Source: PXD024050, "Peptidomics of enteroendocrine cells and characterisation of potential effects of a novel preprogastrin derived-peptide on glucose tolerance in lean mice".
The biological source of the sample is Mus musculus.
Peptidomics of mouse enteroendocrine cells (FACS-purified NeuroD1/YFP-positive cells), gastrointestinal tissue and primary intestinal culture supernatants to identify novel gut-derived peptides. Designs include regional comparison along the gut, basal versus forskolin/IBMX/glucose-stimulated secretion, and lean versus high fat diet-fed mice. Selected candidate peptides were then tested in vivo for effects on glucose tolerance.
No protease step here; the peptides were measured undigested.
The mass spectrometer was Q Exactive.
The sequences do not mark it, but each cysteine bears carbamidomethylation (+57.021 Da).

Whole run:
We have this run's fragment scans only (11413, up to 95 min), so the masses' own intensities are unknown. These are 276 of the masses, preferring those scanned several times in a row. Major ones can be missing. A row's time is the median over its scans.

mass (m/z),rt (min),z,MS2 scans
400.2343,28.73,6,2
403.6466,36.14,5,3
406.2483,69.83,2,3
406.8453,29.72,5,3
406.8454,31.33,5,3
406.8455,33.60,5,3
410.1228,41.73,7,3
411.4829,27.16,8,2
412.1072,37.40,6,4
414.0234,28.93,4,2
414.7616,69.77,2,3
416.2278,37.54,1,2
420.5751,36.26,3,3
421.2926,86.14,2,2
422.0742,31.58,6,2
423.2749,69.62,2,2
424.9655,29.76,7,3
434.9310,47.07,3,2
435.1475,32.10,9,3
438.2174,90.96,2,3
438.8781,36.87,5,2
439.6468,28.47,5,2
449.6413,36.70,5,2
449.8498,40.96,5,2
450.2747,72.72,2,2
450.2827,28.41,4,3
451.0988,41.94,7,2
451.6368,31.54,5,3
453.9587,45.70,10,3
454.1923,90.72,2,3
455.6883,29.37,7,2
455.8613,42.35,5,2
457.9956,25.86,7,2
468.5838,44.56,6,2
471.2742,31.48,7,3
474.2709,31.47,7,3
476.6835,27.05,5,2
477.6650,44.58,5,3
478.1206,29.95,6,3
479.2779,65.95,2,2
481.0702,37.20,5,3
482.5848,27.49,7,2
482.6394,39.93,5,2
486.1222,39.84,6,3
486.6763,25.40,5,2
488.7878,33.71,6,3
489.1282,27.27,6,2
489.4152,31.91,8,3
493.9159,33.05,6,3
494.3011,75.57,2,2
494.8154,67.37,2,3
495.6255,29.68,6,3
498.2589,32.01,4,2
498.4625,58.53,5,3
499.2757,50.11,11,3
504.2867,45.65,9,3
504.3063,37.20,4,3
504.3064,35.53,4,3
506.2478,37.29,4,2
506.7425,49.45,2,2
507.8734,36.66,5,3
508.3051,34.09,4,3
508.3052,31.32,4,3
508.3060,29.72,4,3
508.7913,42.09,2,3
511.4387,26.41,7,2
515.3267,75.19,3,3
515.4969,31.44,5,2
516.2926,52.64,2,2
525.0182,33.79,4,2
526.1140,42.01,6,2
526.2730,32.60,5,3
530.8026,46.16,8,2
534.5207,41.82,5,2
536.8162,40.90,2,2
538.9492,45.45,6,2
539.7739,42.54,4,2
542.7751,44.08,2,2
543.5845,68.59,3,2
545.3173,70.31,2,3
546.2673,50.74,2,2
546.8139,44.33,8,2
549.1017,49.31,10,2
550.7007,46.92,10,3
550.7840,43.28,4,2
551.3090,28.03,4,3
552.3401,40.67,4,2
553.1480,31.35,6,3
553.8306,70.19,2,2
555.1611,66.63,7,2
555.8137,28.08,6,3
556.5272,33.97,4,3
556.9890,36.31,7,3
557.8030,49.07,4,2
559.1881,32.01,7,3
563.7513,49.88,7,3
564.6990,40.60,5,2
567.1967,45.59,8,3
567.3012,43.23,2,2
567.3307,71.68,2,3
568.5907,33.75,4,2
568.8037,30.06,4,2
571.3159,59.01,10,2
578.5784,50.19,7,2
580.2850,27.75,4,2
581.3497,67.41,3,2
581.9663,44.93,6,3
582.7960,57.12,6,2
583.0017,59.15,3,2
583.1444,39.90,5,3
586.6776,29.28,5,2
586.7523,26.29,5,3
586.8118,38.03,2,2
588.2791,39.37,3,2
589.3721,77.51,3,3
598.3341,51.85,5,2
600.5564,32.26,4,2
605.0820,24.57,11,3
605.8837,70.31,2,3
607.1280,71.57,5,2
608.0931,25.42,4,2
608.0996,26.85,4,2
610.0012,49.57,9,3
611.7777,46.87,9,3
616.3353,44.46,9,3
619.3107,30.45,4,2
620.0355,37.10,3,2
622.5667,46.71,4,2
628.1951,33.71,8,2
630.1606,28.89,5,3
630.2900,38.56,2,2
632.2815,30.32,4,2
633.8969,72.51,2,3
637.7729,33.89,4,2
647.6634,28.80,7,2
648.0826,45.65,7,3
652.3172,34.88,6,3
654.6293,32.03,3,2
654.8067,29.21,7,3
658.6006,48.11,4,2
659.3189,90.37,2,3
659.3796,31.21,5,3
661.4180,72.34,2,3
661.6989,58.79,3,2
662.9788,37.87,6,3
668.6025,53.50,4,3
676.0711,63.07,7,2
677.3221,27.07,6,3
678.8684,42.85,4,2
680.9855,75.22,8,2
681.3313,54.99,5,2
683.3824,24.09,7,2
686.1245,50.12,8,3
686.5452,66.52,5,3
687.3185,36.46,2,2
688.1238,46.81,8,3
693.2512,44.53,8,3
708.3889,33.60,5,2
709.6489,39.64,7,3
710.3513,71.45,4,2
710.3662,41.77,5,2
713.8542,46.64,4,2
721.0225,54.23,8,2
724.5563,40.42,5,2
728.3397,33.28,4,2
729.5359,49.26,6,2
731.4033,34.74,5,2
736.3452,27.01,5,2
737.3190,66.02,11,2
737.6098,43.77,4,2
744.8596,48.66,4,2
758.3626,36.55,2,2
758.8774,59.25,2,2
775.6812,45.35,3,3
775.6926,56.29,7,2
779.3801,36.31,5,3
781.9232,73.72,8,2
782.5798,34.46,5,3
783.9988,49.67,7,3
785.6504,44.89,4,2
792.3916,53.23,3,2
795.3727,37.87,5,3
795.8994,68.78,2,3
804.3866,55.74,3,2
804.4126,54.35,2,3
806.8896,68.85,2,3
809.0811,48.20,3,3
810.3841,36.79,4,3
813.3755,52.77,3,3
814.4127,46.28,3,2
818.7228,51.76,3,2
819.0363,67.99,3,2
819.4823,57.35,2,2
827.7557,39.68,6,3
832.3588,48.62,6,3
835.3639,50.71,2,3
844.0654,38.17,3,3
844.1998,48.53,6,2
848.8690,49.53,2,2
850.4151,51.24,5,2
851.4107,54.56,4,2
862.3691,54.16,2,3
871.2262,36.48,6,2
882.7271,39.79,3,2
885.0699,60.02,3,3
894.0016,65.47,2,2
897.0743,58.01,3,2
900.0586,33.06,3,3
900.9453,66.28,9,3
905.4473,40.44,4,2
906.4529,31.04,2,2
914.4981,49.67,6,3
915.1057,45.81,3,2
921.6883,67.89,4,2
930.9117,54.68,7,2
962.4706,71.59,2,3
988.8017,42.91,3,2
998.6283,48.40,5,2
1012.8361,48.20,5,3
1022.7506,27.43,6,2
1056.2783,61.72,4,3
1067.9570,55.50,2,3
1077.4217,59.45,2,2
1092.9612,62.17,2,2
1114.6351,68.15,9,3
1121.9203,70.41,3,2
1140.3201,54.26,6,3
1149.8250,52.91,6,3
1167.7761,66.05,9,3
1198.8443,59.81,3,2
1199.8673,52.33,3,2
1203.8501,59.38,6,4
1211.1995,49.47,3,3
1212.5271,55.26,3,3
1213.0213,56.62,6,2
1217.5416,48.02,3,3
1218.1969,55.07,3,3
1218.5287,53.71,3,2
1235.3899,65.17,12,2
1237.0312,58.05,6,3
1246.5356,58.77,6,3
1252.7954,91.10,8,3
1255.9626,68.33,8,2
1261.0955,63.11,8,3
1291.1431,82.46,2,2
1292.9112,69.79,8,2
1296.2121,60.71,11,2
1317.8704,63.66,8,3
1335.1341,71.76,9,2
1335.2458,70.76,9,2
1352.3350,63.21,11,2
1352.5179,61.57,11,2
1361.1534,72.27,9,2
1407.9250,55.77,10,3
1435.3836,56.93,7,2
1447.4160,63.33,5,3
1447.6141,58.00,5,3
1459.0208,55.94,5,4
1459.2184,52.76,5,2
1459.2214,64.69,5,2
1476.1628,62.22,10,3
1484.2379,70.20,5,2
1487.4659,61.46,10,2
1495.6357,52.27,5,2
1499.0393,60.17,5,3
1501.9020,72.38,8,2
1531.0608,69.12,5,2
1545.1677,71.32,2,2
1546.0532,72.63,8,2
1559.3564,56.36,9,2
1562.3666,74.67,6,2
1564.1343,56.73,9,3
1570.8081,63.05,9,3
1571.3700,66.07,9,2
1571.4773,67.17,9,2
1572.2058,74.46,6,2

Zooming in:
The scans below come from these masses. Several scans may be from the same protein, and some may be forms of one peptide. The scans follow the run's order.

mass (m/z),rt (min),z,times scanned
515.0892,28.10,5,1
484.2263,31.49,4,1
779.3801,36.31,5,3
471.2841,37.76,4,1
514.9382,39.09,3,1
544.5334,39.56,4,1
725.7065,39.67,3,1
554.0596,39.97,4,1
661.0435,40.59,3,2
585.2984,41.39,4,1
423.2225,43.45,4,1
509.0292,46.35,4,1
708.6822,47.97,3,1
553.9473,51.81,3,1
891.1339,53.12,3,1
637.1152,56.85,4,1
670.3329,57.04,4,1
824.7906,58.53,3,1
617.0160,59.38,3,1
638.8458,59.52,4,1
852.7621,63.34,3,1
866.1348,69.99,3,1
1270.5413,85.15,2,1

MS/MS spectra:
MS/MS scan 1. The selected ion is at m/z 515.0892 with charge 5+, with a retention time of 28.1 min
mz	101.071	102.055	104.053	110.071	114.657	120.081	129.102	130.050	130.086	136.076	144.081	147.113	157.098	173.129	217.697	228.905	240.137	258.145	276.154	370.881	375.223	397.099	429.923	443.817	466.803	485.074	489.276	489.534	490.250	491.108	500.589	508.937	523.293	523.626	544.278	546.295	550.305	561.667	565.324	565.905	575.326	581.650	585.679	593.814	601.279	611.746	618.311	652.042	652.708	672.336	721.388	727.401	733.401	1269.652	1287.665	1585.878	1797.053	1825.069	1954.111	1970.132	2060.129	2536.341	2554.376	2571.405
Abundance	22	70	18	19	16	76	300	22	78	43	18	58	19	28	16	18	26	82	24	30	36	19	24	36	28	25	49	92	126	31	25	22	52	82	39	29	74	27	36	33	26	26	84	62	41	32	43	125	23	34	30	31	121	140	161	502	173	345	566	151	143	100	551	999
Interpreted peaks: 147.11 y1 +K | 276.15 y2 +E | 375.22 y3 +V | 490.25 y4 +D | 618.31 y5 +Q | 561.67 b15^3 | 1825.07 b17 +AA | 1954.11 b18 +E | 652.04 b18^3 | 129.10 y1-H2O | 130.09 y1-NH3 | 258.15 y2-H2O | 601.28 y5-NH3 | 2571.41 precursor | 101.07 Q immonium | 102.06 E immonium | 120.08 F immonium
What it could be:
- ANARLFGIRAKRAKEAAEQDVEK (confidence 0.90)
Source protein: Large ribosomal subunit protein eL13 (Rpl13, P47963)

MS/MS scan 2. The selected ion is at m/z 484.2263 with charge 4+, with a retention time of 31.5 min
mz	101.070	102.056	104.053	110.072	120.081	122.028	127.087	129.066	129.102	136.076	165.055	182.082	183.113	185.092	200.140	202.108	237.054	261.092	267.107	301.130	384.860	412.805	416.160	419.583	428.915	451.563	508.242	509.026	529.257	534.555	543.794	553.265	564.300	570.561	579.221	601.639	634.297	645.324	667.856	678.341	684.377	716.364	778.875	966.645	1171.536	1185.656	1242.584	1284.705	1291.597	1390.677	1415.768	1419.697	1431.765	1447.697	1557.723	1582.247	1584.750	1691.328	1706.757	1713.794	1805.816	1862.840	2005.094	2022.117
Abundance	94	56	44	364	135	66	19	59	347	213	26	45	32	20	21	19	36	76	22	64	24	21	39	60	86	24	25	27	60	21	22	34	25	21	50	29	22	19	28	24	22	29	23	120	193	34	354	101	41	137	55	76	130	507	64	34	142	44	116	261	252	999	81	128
Interpreted peaks: 416.16 y3 +HEM | 579.22 y4 +Y | 1706.76 y14 | 1805.82 y15 +V | 1862.84 y16 +G | 129.07 b2 +AG | 1242.58 b12 | 678.34 b13^2 +L | 261.09 y2-H2O | 553.27 b6-NH3 | 101.07 a2 | 200.14 a3 | 267.11 int. HE | 301.13 int. YH | 102.06 E immonium | 104.05 M immonium | 110.07 H immonium | 136.08 Y immonium
What it could be:
- AGVGERTREGNDLYHEM (confidence 0.90)
Source protein: ATP synthase F(1) complex catalytic subunit beta, mitochondrial (Atp5f1b, P56480)

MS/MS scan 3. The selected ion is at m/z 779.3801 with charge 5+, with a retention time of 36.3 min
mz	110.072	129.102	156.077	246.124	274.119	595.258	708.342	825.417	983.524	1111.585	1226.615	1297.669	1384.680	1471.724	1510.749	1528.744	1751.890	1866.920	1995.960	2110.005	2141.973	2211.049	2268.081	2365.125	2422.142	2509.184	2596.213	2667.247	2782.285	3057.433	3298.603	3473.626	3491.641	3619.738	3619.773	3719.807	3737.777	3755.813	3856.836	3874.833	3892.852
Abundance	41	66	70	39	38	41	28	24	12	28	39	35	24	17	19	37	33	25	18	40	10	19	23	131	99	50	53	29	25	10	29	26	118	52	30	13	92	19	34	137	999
Interpreted peaks: -
What it could be: no confident match

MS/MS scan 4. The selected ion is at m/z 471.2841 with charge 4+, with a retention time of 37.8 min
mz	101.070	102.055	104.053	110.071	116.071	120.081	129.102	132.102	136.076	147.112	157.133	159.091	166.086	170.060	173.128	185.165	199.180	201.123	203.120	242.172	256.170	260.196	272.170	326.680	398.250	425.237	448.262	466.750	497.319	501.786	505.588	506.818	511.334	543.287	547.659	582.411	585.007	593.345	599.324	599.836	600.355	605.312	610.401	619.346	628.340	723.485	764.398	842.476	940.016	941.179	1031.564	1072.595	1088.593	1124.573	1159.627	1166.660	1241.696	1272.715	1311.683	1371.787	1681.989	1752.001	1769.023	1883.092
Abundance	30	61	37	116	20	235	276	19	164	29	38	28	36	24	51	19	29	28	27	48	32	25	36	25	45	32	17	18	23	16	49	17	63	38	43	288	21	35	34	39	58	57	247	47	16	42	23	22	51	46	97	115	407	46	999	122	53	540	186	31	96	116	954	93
Interpreted peaks: 1031.56 y8 | 1088.59 y9 +G | 1159.63 y10 +A | 1272.72 y11 +I | 1371.79 y12 +V | 547.66 y14^3 +RL | 1769.02 y15 +Q | 398.25 b3 +IQR | 511.33 b4 +L | 256.17 b4^2 | 610.40 b5 +V | 723.49 b6 +I | 764.40 y6-NH3 | 628.34 y11-NH3^2 | 1752.00 y15-NH3 | 582.41 a5 | 497.32 int. QRLV | 101.07 Q immonium | 110.07 H immonium | 136.08 Y immonium
What it could be:
- IQRLVIAGHLLRSYRS (confidence 0.99)
Source protein: Short-chain specific acyl-CoA dehydrogenase, mitochondrial (Acads, Q07417)

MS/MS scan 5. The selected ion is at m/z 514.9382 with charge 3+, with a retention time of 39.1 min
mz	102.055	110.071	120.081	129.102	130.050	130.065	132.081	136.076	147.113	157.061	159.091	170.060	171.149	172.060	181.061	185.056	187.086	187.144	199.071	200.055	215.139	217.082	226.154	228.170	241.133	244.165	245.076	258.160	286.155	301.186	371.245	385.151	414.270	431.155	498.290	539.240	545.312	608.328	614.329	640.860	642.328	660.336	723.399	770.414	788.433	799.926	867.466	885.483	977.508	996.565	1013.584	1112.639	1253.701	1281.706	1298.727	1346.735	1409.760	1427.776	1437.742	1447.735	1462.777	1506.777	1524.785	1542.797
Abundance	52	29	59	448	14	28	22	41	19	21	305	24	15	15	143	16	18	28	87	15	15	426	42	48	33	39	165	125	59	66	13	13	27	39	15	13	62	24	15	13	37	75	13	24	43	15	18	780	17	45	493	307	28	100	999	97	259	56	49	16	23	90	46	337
Interpreted peaks: 147.11 y1 +K | 244.17 y2 +P | 301.19 y3 +G | 414.27 y4 +L | 545.31 y5 +M | 660.34 y6 +D | 788.43 y7 +K | 885.48 y8 +P | 1013.58 y9 +K | 1112.64 y10 +V | 1298.73 y11 +W | 1427.78 y12 +E | 245.08 b2 +DE | 431.16 b3 +W | 129.10 y1-H2O | 226.15 y2-H2O | 642.33 y6-H2O | 770.41 y7-H2O | 867.47 y8-H2O | 498.29 y9-H2O^2 | 1281.71 y11-NH3 | 640.86 y11-H2O^2 | 1409.76 y12-H2O | 217.08 a2 | 1542.80 precursor | 228.17 int. VK | 258.16 int. WV-CO | 286.16 int. WV | 102.06 E immonium | 159.09 W immonium
What it could be:
- DEWVKPKDMLGPK (confidence 0.99)
Source protein: Fumarate hydratase, mitochondrial (Fh, P97807)

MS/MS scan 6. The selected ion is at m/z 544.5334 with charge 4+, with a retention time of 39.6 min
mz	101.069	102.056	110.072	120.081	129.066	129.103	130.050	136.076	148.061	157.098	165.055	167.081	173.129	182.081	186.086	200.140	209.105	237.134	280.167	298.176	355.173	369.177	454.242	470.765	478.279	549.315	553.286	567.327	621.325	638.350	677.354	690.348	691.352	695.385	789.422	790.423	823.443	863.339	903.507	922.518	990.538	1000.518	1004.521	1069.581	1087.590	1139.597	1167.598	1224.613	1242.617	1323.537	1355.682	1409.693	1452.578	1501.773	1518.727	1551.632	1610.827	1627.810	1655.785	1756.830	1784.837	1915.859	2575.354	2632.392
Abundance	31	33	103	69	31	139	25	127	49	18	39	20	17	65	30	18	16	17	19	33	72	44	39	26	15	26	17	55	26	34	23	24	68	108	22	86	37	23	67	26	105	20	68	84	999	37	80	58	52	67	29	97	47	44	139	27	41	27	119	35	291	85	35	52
Interpreted peaks: 355.17 y3 +HAQ | 454.24 y4 +V | 567.33 y5 +L | 695.39 y7 +GA | 823.44 y9 +GA | 553.29 y17^3 | 200.14 b2 +AK | 1167.60 b11 | 1224.61 b12 +G | 1409.69 b14 +QG | 129.07 y1-H2O | 130.05 y1-NH3 | 1139.60 a11 | 186.09 int. GAG | 110.07 H immonium | 120.08 F immonium | 136.08 Y immonium
What it could be:
- AKNFGPKGFGYGQGAGALVHAQ (confidence 0.99)
Source protein: Cysteine and glycine-rich protein 2 (Csrp2, P97314)

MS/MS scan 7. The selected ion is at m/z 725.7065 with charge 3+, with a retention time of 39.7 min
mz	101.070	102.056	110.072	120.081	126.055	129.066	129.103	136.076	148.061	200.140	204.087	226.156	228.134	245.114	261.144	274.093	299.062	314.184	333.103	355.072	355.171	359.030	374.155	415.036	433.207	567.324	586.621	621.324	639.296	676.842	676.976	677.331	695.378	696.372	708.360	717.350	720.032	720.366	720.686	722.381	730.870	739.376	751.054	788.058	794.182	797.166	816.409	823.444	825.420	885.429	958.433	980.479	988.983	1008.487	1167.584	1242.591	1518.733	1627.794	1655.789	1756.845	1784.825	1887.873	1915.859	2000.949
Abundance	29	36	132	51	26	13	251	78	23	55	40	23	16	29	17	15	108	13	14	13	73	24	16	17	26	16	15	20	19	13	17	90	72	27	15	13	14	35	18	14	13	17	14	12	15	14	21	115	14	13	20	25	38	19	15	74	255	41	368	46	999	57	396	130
Same neutral mass as scan 6, in a different charge state and at about the same time. The peaks in common include scan 6's b2, b11, y3, y5, y7 and y9.
Interpreted peaks: 355.17 y3 +HAQ | 567.32 y5 +LV | 695.38 y7 +GA | 823.44 y9 +GA | 200.14 b2 +AK | 314.18 b3 +N | 1167.58 b11 | 676.84 b13^2 +GQ | 129.07 y1-H2O | 621.32 y6-NH3 | 720.03 precursor-NH3^3 | 101.07 Q immonium | 110.07 H immonium | 120.08 F immonium | 136.08 Y immonium
What it could be:
- AKNFGPKGFGYGQGAGALVHAQ (confidence 0.90)
Source protein: Cysteine and glycine-rich protein 2 (Csrp2, P97314)

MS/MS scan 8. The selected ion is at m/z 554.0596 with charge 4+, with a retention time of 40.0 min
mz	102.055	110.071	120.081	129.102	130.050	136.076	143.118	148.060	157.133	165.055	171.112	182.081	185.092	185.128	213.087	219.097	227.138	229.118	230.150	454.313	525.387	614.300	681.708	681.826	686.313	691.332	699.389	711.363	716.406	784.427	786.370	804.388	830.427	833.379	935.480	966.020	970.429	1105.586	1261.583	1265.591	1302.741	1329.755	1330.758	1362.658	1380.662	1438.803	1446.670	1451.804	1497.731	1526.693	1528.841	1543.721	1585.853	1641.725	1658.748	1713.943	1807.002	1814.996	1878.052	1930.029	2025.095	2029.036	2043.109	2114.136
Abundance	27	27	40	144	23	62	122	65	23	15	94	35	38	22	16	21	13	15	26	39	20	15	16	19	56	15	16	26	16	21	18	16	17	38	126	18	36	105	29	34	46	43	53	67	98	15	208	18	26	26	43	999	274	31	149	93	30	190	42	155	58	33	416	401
Interpreted peaks: 148.06 y1 +E | 219.10 y2 +A | 1302.74 y13 | 1528.84 y15 +PE | 1585.85 y16 +G | 1713.94 y17 +K | 1815.00 y18 +T | 1930.03 y19 +D | 2043.11 y20 +L | 681.71 y20^3 | 2114.14 y21 +A | 171.11 b2 +VA | 1451.80 b14 | 130.05 y1-H2O | 784.43 y16-H2O^2 | 2025.10 y20-H2O | 143.12 a2 | 157.13 int. AL-CO | 185.13 int. AL | 229.12 int. LD | 230.15 int. TK | 102.06 E immonium
What it could be:
- VALDTKGPEIRTGLIKGSGTAE (confidence 0.99)
Source protein: Pyruvate kinase PKM (Pkm, P52480)

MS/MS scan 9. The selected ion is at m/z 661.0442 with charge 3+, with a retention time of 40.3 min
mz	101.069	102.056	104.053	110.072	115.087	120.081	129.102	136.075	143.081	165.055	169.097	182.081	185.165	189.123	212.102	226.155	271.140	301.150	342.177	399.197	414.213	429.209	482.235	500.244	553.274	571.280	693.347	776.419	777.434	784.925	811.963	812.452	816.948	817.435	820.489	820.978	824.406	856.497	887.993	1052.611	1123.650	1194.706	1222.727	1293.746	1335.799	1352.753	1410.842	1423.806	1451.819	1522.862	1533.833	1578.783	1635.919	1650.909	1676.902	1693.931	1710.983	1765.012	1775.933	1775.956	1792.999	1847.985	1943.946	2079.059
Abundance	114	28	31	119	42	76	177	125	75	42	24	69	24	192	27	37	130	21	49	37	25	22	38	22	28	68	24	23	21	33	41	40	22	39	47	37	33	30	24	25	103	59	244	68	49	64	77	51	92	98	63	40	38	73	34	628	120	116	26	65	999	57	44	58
Interpreted peaks: 189.12 y2 +IG | 1410.84 y15 | 1710.98 y19 | 143.08 b2 +AA | 271.14 b3 +Q | 342.18 b4 +A | 429.21 b5 +S | 500.24 b6 +A | 571.28 b7 +A | 1693.93 b19 | 1793.00 b20 +V | 482.24 b6-H2O | 553.27 b7-H2O | 1676.90 b19-NH3 | 887.99 b20-H2O^2 | 115.09 a2 | 1765.01 a20 | 169.10 int. AP | 226.16 int. PK | 301.15 int. ASAA | 101.07 Q immonium
What it could be:
- AAQASAAPKAGTATGRIVAVIG (confidence 0.90)
Source protein: ATP synthase F(1) complex catalytic subunit beta, mitochondrial (Atp5f1b, P56480)

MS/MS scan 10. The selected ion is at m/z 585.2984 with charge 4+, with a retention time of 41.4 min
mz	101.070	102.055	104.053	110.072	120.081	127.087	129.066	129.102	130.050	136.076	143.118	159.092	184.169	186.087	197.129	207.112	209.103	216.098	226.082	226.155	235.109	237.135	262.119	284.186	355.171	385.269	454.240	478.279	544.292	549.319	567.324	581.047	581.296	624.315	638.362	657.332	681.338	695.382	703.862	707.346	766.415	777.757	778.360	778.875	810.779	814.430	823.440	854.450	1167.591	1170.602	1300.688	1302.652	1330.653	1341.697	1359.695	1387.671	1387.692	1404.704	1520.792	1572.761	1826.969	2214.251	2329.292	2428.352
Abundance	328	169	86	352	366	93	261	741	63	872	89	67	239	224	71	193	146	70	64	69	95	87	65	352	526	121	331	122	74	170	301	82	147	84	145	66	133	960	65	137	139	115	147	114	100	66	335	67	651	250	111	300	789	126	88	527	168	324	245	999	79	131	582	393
Relative to scan 6, the neutral mass is about 163.06 Da heavier. The peaks in common include that scan's y3, y4, y5, y7 and y9. Moved by the same mass: scan 6's b11 to 1330.65 (b12 here), b12 to 1387.67 (b13 here), b14 to 1572.76 (b15 here).
Interpreted peaks: 355.17 y3 +HAQ | 454.24 y4 +V | 567.32 y5 +L | 638.36 y6 +A | 695.38 y7 +G | 766.42 y8 +A | 823.44 y9 +G | 235.11 b2 +YA | 624.32 b5 +KNF | 681.34 b6 +G | 1167.59 b11 | 1330.65 b12 +Y | 1387.67 b13 +G | 1572.76 b15 +QG | 129.07 y1-H2O | 130.05 y1-NH3 | 778.36 b15-NH3^2 | 207.11 a2 | 1302.65 a12 | 581.05 precursor-NH3^4 | 186.09 int. GQ | 209.10 int. HA | 226.16 int. PK | 237.14 int. VH | 262.12 int. NF | 101.07 Q immonium | 110.07 H immonium | 120.08 F immonium | 136.08 Y immonium | 581.30 precursor-NH3^4 M+1
What it could be:
- YAKNFGPKGFGYGQGAGALVHAQ (confidence 0.99)
Source protein: Cysteine and glycine-rich protein 2 (Csrp2, P97314)

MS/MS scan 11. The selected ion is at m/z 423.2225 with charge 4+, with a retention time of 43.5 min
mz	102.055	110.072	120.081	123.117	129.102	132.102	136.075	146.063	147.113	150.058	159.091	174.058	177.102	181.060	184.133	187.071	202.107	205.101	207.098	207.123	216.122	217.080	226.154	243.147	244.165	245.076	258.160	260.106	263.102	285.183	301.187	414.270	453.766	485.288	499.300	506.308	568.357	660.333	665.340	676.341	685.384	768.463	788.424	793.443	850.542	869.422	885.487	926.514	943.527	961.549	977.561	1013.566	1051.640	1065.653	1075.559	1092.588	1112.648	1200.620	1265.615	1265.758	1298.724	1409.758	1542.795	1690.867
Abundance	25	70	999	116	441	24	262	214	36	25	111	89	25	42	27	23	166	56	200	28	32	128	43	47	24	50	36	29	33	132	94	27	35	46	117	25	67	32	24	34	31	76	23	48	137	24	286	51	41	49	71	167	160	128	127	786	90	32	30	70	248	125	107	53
Relative to scan 5, the neutral mass is about 147.07 Da heavier. Shared peaks include scan 5's y1, y2, y3, y4, y6, y8, y10 and y11.
Interpreted peaks: 147.11 y1 +K | 244.17 y2 +P | 301.19 y3 +G | 414.27 y4 +L | 660.33 y6 +DM | 885.49 y8 +PK | 1112.65 y10 +VK | 1298.72 y11 +W | 1542.80 y13 +DE | 263.10 b2 +FD | 129.10 y1-H2O | 226.15 y2-H2O | 1409.76 y12-H2O | 102.06 E immonium | 120.08 F immonium | 159.09 W immonium
What it could be:
- FDEWVKPKDMLGPK (confidence 0.99)
Source protein: Fumarate hydratase, mitochondrial (Fh, P97807)

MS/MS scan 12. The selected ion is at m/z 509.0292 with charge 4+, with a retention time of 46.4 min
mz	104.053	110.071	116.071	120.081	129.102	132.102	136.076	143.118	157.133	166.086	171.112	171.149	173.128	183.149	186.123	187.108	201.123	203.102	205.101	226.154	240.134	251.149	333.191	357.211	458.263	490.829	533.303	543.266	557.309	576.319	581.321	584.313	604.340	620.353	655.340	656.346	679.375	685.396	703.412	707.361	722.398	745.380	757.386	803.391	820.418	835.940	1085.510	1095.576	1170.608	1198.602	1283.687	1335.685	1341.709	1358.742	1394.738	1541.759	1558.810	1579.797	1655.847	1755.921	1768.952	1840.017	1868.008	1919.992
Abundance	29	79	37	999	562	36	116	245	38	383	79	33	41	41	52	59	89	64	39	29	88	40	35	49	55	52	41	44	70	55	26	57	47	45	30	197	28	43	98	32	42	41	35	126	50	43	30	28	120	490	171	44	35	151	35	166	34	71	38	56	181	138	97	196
Interpreted peaks: 166.09 y1 +F | 722.40 y6 | 1919.99 y17 | 171.11 b2 +IG | 1198.60 b11 | 656.35 b12^2 +I | 1541.76 b14 +TE | 1768.95 b16 +KV | 1868.01 b17 +V | 1394.74 b13-H2O | 143.12 a2 | 1170.61 a11 | 1840.02 a17 | 357.21 int. KLD | 120.08 F immonium
What it could be:
- IGEKLDEREAGITEKVVF (confidence 0.90)
Source protein: Triosephosphate isomerase (Tpi1, P17751)

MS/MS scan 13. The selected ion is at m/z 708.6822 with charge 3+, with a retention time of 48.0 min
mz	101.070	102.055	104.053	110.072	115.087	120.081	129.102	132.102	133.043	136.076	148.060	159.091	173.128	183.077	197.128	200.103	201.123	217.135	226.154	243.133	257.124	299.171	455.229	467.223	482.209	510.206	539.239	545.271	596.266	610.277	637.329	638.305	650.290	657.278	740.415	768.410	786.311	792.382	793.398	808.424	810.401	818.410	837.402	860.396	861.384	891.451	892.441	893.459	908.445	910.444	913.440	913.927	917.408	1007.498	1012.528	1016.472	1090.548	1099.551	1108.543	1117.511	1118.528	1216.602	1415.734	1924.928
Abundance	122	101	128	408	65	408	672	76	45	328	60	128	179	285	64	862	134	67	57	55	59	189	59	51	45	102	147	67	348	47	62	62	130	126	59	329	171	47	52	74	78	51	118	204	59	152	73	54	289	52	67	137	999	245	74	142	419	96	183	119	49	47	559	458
Interpreted peaks: 132.10 y1 +L | 545.27 y4 +HFE | 860.40 y8 | 917.41 y9 +G | 1016.47 y10 +V | 1117.51 y11 +T | 1216.60 y12 +V | 913.44 y18^2 | 1924.93 y19 +V | 200.10 b2 +AQ | 299.17 b3 +V | 837.40 b8 | 908.45 b9 +A | 1007.50 b10 +V | 1108.54 b11 +T | 243.13 y2-H2O | 810.40 y16-H2O^2 | 183.08 b2-NH3 | 1090.55 b11-H2O | 173.13 int. VT-CO | 201.12 int. VT | 101.07 Q immonium | 102.06 E immonium | 104.05 M immonium | 110.07 H immonium | 120.08 F immonium
What it could be:
- AQVMGNHVAVTVGGSNGHFEL (confidence 0.99)
Source protein: Fumarate hydratase, mitochondrial (Fh, P97807)

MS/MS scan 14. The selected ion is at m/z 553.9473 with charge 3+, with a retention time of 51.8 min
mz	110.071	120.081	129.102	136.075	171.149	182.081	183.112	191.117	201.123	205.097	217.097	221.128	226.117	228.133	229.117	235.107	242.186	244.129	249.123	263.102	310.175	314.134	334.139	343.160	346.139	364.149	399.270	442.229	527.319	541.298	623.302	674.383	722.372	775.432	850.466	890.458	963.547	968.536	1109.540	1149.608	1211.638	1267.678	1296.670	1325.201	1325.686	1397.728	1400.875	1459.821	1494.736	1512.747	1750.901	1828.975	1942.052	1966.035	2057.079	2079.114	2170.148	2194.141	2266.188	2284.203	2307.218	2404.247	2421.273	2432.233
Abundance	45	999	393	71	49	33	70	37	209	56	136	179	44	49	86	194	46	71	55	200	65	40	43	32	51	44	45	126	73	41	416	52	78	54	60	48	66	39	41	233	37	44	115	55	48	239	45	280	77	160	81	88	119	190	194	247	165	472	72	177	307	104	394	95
Interpreted peaks: 182.08 y1 +Y | 310.18 y2 +K | 623.30 y5 +PTD | 722.37 y6 +V | 850.47 y7 +K | 963.55 y8 +L | 1149.61 y10 +GE | 1296.67 y11 +F | 1397.73 y12 +T | 1512.75 y13 +D | 263.10 b2 +FD | 364.15 b3 +T | 1494.74 y13-H2O | 346.14 b3-H2O | 235.11 a2 | 314.13 int. PTD | 334.14 int. FGE | 442.23 int. PTDK | 120.08 F immonium | 136.08 Y immonium
What it could be:
- FDTFGELKVPTDKY (confidence 0.99)
Source protein: Fumarate hydratase, mitochondrial (Fh, P97807)

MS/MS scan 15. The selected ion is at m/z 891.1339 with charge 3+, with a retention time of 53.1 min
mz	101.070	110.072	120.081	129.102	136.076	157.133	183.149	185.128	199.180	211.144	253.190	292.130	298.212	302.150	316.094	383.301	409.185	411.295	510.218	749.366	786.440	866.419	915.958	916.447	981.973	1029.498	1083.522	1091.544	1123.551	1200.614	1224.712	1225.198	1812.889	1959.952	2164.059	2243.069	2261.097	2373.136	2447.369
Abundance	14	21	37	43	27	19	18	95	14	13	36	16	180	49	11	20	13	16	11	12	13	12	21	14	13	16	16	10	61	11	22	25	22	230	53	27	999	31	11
Interpreted peaks: 302.15 y2 +PW | 2164.06 y19 | 2261.10 y20 +P | 185.13 b2 +LA | 298.21 b3 +L | 411.30 b4 +L | 2243.07 y20-H2O | 157.13 a2 | 383.30 a4 | 183.15 int. LP-CO | 211.14 int. LP | 510.22 int. PPDAE | 101.07 Q immonium | 110.07 H immonium | 120.08 F immonium
What it could be:
- LALLPPDAEGPHGQFVQDKKVEPW (confidence 0.90)
Source protein: Carbonyl reductase [NADPH] 1 (Cbr1, P48758)

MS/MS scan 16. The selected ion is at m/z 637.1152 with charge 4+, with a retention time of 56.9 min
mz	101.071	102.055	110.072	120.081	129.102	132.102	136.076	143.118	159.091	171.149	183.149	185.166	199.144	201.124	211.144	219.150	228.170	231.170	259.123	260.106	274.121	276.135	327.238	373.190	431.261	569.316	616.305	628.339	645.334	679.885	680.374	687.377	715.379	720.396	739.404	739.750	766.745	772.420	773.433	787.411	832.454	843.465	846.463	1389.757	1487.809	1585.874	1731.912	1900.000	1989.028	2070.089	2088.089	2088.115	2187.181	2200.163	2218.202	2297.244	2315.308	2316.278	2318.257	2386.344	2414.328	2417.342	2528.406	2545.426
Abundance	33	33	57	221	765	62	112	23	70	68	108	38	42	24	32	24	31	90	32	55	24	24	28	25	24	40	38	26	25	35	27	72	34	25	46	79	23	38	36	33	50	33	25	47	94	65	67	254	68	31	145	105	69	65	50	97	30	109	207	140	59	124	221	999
Interpreted peaks: 132.10 y1 +L | 231.17 y2 +V | 846.46 y7 | 687.38 y12^2 | 1585.87 y14 +VI | 2318.26 y20 | 773.43 y20^3 | 2417.34 y21 +V | 228.17 b2 +KV | 327.24 b3 +V | 832.45 b7 | 679.89 b12^2 | 2088.12 b18 | 739.40 b19^3 +K | 2315.31 b20 +V | 772.42 b20^3 | 2414.33 b21 +V | 211.14 b2-NH3 | 2070.09 b18-H2O | 2297.24 b20-H2O | 2386.34 a21 | 2545.43 precursor | 101.07 Q immonium | 102.06 E immonium | 120.08 F immonium | 159.09 W immonium
What it could be:
- KVVFEQTKVIADNVKDWSKVVL (confidence 0.99)
Source protein: Triosephosphate isomerase (Tpi1, P17751)

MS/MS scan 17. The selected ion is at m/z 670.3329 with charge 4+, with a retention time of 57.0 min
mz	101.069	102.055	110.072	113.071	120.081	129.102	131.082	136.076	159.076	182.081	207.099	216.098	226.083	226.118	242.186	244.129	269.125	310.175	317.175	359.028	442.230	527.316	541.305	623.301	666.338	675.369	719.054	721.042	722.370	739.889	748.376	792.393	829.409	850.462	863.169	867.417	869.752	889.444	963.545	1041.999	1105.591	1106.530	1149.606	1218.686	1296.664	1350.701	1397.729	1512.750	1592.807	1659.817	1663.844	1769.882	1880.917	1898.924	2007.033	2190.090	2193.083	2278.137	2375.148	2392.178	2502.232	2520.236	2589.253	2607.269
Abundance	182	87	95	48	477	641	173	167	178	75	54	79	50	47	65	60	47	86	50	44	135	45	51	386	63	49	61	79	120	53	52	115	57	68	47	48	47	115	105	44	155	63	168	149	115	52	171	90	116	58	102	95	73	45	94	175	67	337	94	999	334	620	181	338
Relative to scan 14, the neutral mass is about 1018.48 Da heavier. The peaks in common include scan 14's y5, y6, y7, y8, y10, y11, y12 and y13.
Interpreted peaks: 182.08 y1 +Y | 310.18 y2 +K | 623.30 y5 +PTD | 722.37 y6 +V | 850.46 y7 +K | 963.55 y8 +L | 1149.61 y10 +GE | 1296.66 y11 +F | 1397.73 y12 +T | 1512.75 y13 +D | 1659.82 y14 +F | 2278.14 y19 | 2392.18 y20 +N | 2520.24 y21 +Q | 2607.27 y22 +S | 869.75 y22^3 | 159.08 b2 +AS | 748.38 y13-NH3^2 | 2375.15 y20-NH3 | 2502.23 y21-H2O | 2589.25 y22-H2O | 269.13 b3-H2O | 131.08 a2 | 216.10 int. SQ | 242.19 int. LK | 244.13 int. DK | 442.23 int. PTDK | 102.06 E immonium | 120.08 F immonium | 136.08 Y immonium
What it could be:
- ASQNSFRVEFDTFGELKVPTDKY (confidence 0.99)
Source protein: Fumarate hydratase, mitochondrial (Fh, P97807)

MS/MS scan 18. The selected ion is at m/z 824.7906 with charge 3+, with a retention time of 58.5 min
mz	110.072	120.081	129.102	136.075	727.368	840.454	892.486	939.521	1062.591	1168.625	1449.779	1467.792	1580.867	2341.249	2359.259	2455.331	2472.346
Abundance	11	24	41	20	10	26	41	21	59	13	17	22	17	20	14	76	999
Interpreted peaks: 892.49 y8 | 1062.59 y10 +GI | 727.37 b7 | 840.45 b8 +L | 939.52 b9 +V | 1168.63 b12 +TGA | 1467.79 b15 +NKG | 1580.87 b16 +I | 2341.25 b23 | 1449.78 b15-H2O | 2472.35 precursor | 120.08 F immonium
What it could be:
- (ac)-SSSRPVALVTGANKGIGFAITRDL (confidence 0.90)
Source protein: Carbonyl reductase [NADPH] 1 (Cbr1, P48758)

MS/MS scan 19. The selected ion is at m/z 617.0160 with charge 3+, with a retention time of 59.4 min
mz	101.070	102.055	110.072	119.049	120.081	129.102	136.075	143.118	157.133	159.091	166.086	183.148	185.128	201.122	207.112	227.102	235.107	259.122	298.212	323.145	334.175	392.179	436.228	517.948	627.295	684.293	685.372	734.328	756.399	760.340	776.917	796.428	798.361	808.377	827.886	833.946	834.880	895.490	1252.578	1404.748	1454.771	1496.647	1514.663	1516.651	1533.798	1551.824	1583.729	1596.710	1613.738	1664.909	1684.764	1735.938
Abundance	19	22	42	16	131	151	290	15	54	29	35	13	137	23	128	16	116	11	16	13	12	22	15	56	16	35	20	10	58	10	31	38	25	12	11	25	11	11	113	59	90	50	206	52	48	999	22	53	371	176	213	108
Interpreted peaks: 166.09 y1 +F | 685.37 y5 | 756.40 y6 +A | 1454.77 y12 | 1551.82 y13 +P | 517.95 y13^3 | 1664.91 y14 +L | 1735.94 y15 +A | 185.13 b2 +LA | 298.21 b3 +L | 157.13 a2 | 101.07 Q immonium | 120.08 F immonium | 136.08 Y immonium
What it could be:
- LALPSVRQIDATYVRF (confidence 0.90)
Source protein: Protein phosphatase 1 regulatory subunit 7 (Ppp1r7, Q3UM45)

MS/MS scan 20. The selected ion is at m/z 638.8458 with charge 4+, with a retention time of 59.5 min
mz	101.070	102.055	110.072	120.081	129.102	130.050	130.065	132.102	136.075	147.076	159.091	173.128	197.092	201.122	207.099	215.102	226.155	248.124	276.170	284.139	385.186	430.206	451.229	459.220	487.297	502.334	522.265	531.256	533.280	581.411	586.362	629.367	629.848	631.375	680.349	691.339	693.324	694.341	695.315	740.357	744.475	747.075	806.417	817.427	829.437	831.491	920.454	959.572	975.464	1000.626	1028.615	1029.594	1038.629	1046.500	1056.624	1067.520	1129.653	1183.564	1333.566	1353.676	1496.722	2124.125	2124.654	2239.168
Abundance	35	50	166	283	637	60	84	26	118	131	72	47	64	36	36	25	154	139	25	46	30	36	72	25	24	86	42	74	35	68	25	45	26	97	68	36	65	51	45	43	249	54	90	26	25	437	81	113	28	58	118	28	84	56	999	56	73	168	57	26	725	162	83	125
Interpreted peaks: 132.10 y1 +L | 502.33 y4 +IRT | 631.38 y5 +E | 831.49 y7 +SL | 959.57 y8 +K | 1056.62 y9 +P | 2239.17 y19 | 747.08 y19^3 | 215.10 b2 +(ac)-TA | 451.23 b4 +VH | 522.27 b5 +A | 693.32 b7 +GN | 806.42 b8 +I | 920.45 b9 +N | 1067.52 b10 +F | 1496.72 b13 +KWD | 1038.63 y9-H2O | 197.09 b2-H2O | 740.36 b13-NH3^2 | 173.13 int. SL-CO | 201.12 int. SL | 226.16 int. PK | 276.17 int. FK | 430.21 int. KWD | 102.06 E immonium | 110.07 H immonium | 120.08 F immonium | 159.09 W immonium
What it could be:
- (ac)-TAVHAGNINFKWDPKSLEIRTL (confidence 0.99)
Source protein: Catenin alpha-1 (Ctnna1, P26231)

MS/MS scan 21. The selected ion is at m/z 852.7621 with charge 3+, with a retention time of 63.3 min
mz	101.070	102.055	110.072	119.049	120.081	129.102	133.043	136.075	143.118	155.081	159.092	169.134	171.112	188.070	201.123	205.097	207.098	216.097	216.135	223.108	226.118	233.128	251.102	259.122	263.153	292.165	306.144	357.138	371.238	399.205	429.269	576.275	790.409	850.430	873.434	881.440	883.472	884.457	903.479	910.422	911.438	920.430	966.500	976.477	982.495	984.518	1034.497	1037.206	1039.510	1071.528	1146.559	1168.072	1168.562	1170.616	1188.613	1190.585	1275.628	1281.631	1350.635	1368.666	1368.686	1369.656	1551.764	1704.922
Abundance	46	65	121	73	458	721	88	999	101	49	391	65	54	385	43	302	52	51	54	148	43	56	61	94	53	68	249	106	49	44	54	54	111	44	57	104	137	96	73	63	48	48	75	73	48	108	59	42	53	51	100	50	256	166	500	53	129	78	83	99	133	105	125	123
Interpreted peaks: 205.10 y1 +W | 306.14 y2 +T | 790.41 y7 | 903.48 y8 +I | 1188.61 y11 +PGM | 1275.63 y12 +S | 292.17 b2 +YK | 881.44 b8 | 982.50 b9 +T | 1039.51 b10 +G | 1168.56 b11 +E | 1281.63 b12 +I | 1368.69 b13 +S | 1170.62 y11-H2O | 576.28 b11-NH3^2 | 1168.07 b23-NH3^2 | 143.12 int. LG-CO | 155.08 int. PG | 171.11 int. LG | 201.12 int. VT | 216.10 int. TN | 399.21 int. PGMI | 102.06 E immonium | 120.08 F immonium | 136.08 Y immonium | 159.09 W immonium
What it could be:
- YKVTNGAFTGEISPGMIKDLGATW (confidence 0.90)
Source protein: Triosephosphate isomerase (Tpi1, P17751)

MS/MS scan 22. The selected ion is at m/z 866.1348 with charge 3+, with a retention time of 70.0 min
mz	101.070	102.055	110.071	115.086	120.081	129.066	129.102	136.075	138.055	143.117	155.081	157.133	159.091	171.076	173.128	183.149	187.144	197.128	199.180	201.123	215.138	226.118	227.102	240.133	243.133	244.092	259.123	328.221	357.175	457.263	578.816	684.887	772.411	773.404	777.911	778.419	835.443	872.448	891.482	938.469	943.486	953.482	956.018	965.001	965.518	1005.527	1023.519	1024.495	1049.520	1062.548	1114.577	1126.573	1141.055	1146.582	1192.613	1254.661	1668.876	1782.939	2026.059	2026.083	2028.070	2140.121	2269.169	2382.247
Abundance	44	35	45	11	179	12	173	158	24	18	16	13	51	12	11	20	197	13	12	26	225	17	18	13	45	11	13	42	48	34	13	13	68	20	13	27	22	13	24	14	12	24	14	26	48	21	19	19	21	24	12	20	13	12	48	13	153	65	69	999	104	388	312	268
Interpreted peaks: 772.41 y7 | 578.82 y10^2 +RLD | 684.89 y12^2 +VI | 777.91 y14^2 +GE | 1668.88 y15 +N | 891.48 y16^2 +L | 2026.08 y18 +PF | 2140.12 y19 +N | 2269.17 y20 +E | 2382.25 y21 +I | 215.14 b2 +TI | 328.22 b3 +I | 457.26 b4 +E | 226.12 y2-H2O | 227.10 y2-NH3 | 956.02 y17-H2O^2 | 1126.57 y20-NH3^2 | 197.13 b2-H2O | 187.14 a2 | 129.07 int. GA | 243.13 int. IE | 244.09 int. EN | 357.18 int. IEN | 101.07 Q immonium | 102.06 E immonium | 120.08 F immonium
What it could be:
- TIIENPFLNGEVIRLDGAIRMQP (confidence 0.90)
Source protein: 3-hydroxyacyl-CoA dehydrogenase type-2 (Hsd17b10, O08756)

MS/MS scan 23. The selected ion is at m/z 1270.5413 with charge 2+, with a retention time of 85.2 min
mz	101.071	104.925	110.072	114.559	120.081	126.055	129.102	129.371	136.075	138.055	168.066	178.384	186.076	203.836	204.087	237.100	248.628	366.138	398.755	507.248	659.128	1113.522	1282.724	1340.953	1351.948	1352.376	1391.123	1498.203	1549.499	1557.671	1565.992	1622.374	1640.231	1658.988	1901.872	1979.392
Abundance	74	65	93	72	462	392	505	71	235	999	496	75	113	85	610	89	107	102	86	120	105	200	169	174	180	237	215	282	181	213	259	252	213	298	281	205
Interpreted peaks: -
What it could be: unassigned

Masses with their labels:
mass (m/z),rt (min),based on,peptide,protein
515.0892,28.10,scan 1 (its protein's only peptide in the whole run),ANARLFGIRAKRAKEAAEQDVEK,Rpl13 (rests on one peptide)
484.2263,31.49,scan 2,AGVGERTREGNDLYHEM,Atp5f1b
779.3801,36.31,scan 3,unlabelled,-
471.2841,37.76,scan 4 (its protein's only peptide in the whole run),IQRLVIAGHLLRSYRS,Acads (rests on one peptide)
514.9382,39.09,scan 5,DEWVKPKDMLGPK,Fh
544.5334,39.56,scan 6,AKNFGPKGFGYGQGAGALVHAQ,Csrp2
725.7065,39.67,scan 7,AKNFGPKGFGYGQGAGALVHAQ,Csrp2
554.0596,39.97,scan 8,VALDTKGPEIRTGLIKGSGTAE,Pkm
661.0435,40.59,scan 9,AAQASAAPKAGTATGRIVAVIG,Atp5f1b
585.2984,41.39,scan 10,YAKNFGPKGFGYGQGAGALVHAQ,Csrp2
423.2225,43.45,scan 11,FDEWVKPKDMLGPK,Fh
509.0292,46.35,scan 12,IGEKLDEREAGITEKVVF,Tpi1
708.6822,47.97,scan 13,AQVMGNHVAVTVGGSNGHFEL,Fh
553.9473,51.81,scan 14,FDTFGELKVPTDKY,Fh
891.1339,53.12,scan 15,LALLPPDAEGPHGQFVQDKKVEPW,Cbr1
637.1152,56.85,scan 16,KVVFEQTKVIADNVKDWSKVVL,Tpi1
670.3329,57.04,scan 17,ASQNSFRVEFDTFGELKVPTDKY,Fh
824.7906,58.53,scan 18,(ac)-SSSRPVALVTGANKGIGFAITRDL,Cbr1
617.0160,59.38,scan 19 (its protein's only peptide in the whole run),LALPSVRQIDATYVRF,Ppp1r7 (rests on one peptide)
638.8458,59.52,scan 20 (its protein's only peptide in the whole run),(ac)-TAVHAGNINFKWDPKSLEIRTL,Ctnna1 (rests on one peptide)
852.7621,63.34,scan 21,YKVTNGAFTGEISPGMIKDLGATW,Tpi1
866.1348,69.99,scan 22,TIIENPFLNGEVIRLDGAIRMQP,Hsd17b10
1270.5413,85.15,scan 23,unlabelled,-

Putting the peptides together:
- Scans 2 and 9: 2 peptides of ATP synthase F(1) complex catalytic subunit beta, mitochondrial (Atp5f1b, P56480). These scans cover residues 47-68 and 234-250 of its 529 residues.
- Scans 5, 11, 13, 14 and 17: 5 peptides of Fumarate hydratase, mitochondrial (Fh, P97807). These scans cover residues 42-64, 382-402 and 494-507 of its 507 residues.
- Scans 6, 7 and 10: 2 peptides of Cysteine and glycine-rich protein 2 (Csrp2, P97314). These scans cover residues 171-193 of its 193 residues.
- Scans 12, 16 and 21: 3 peptides of Triosephosphate isomerase (Tpi1, P17751). These scans cover residues 68-91 and 128-163 of its 249 residues.
- Scans 15 and 18: 2 peptides of Carbonyl reductase [NADPH] 1 (Cbr1, P48758). These scans cover residues 2-25 and 254-277 of its 277 residues.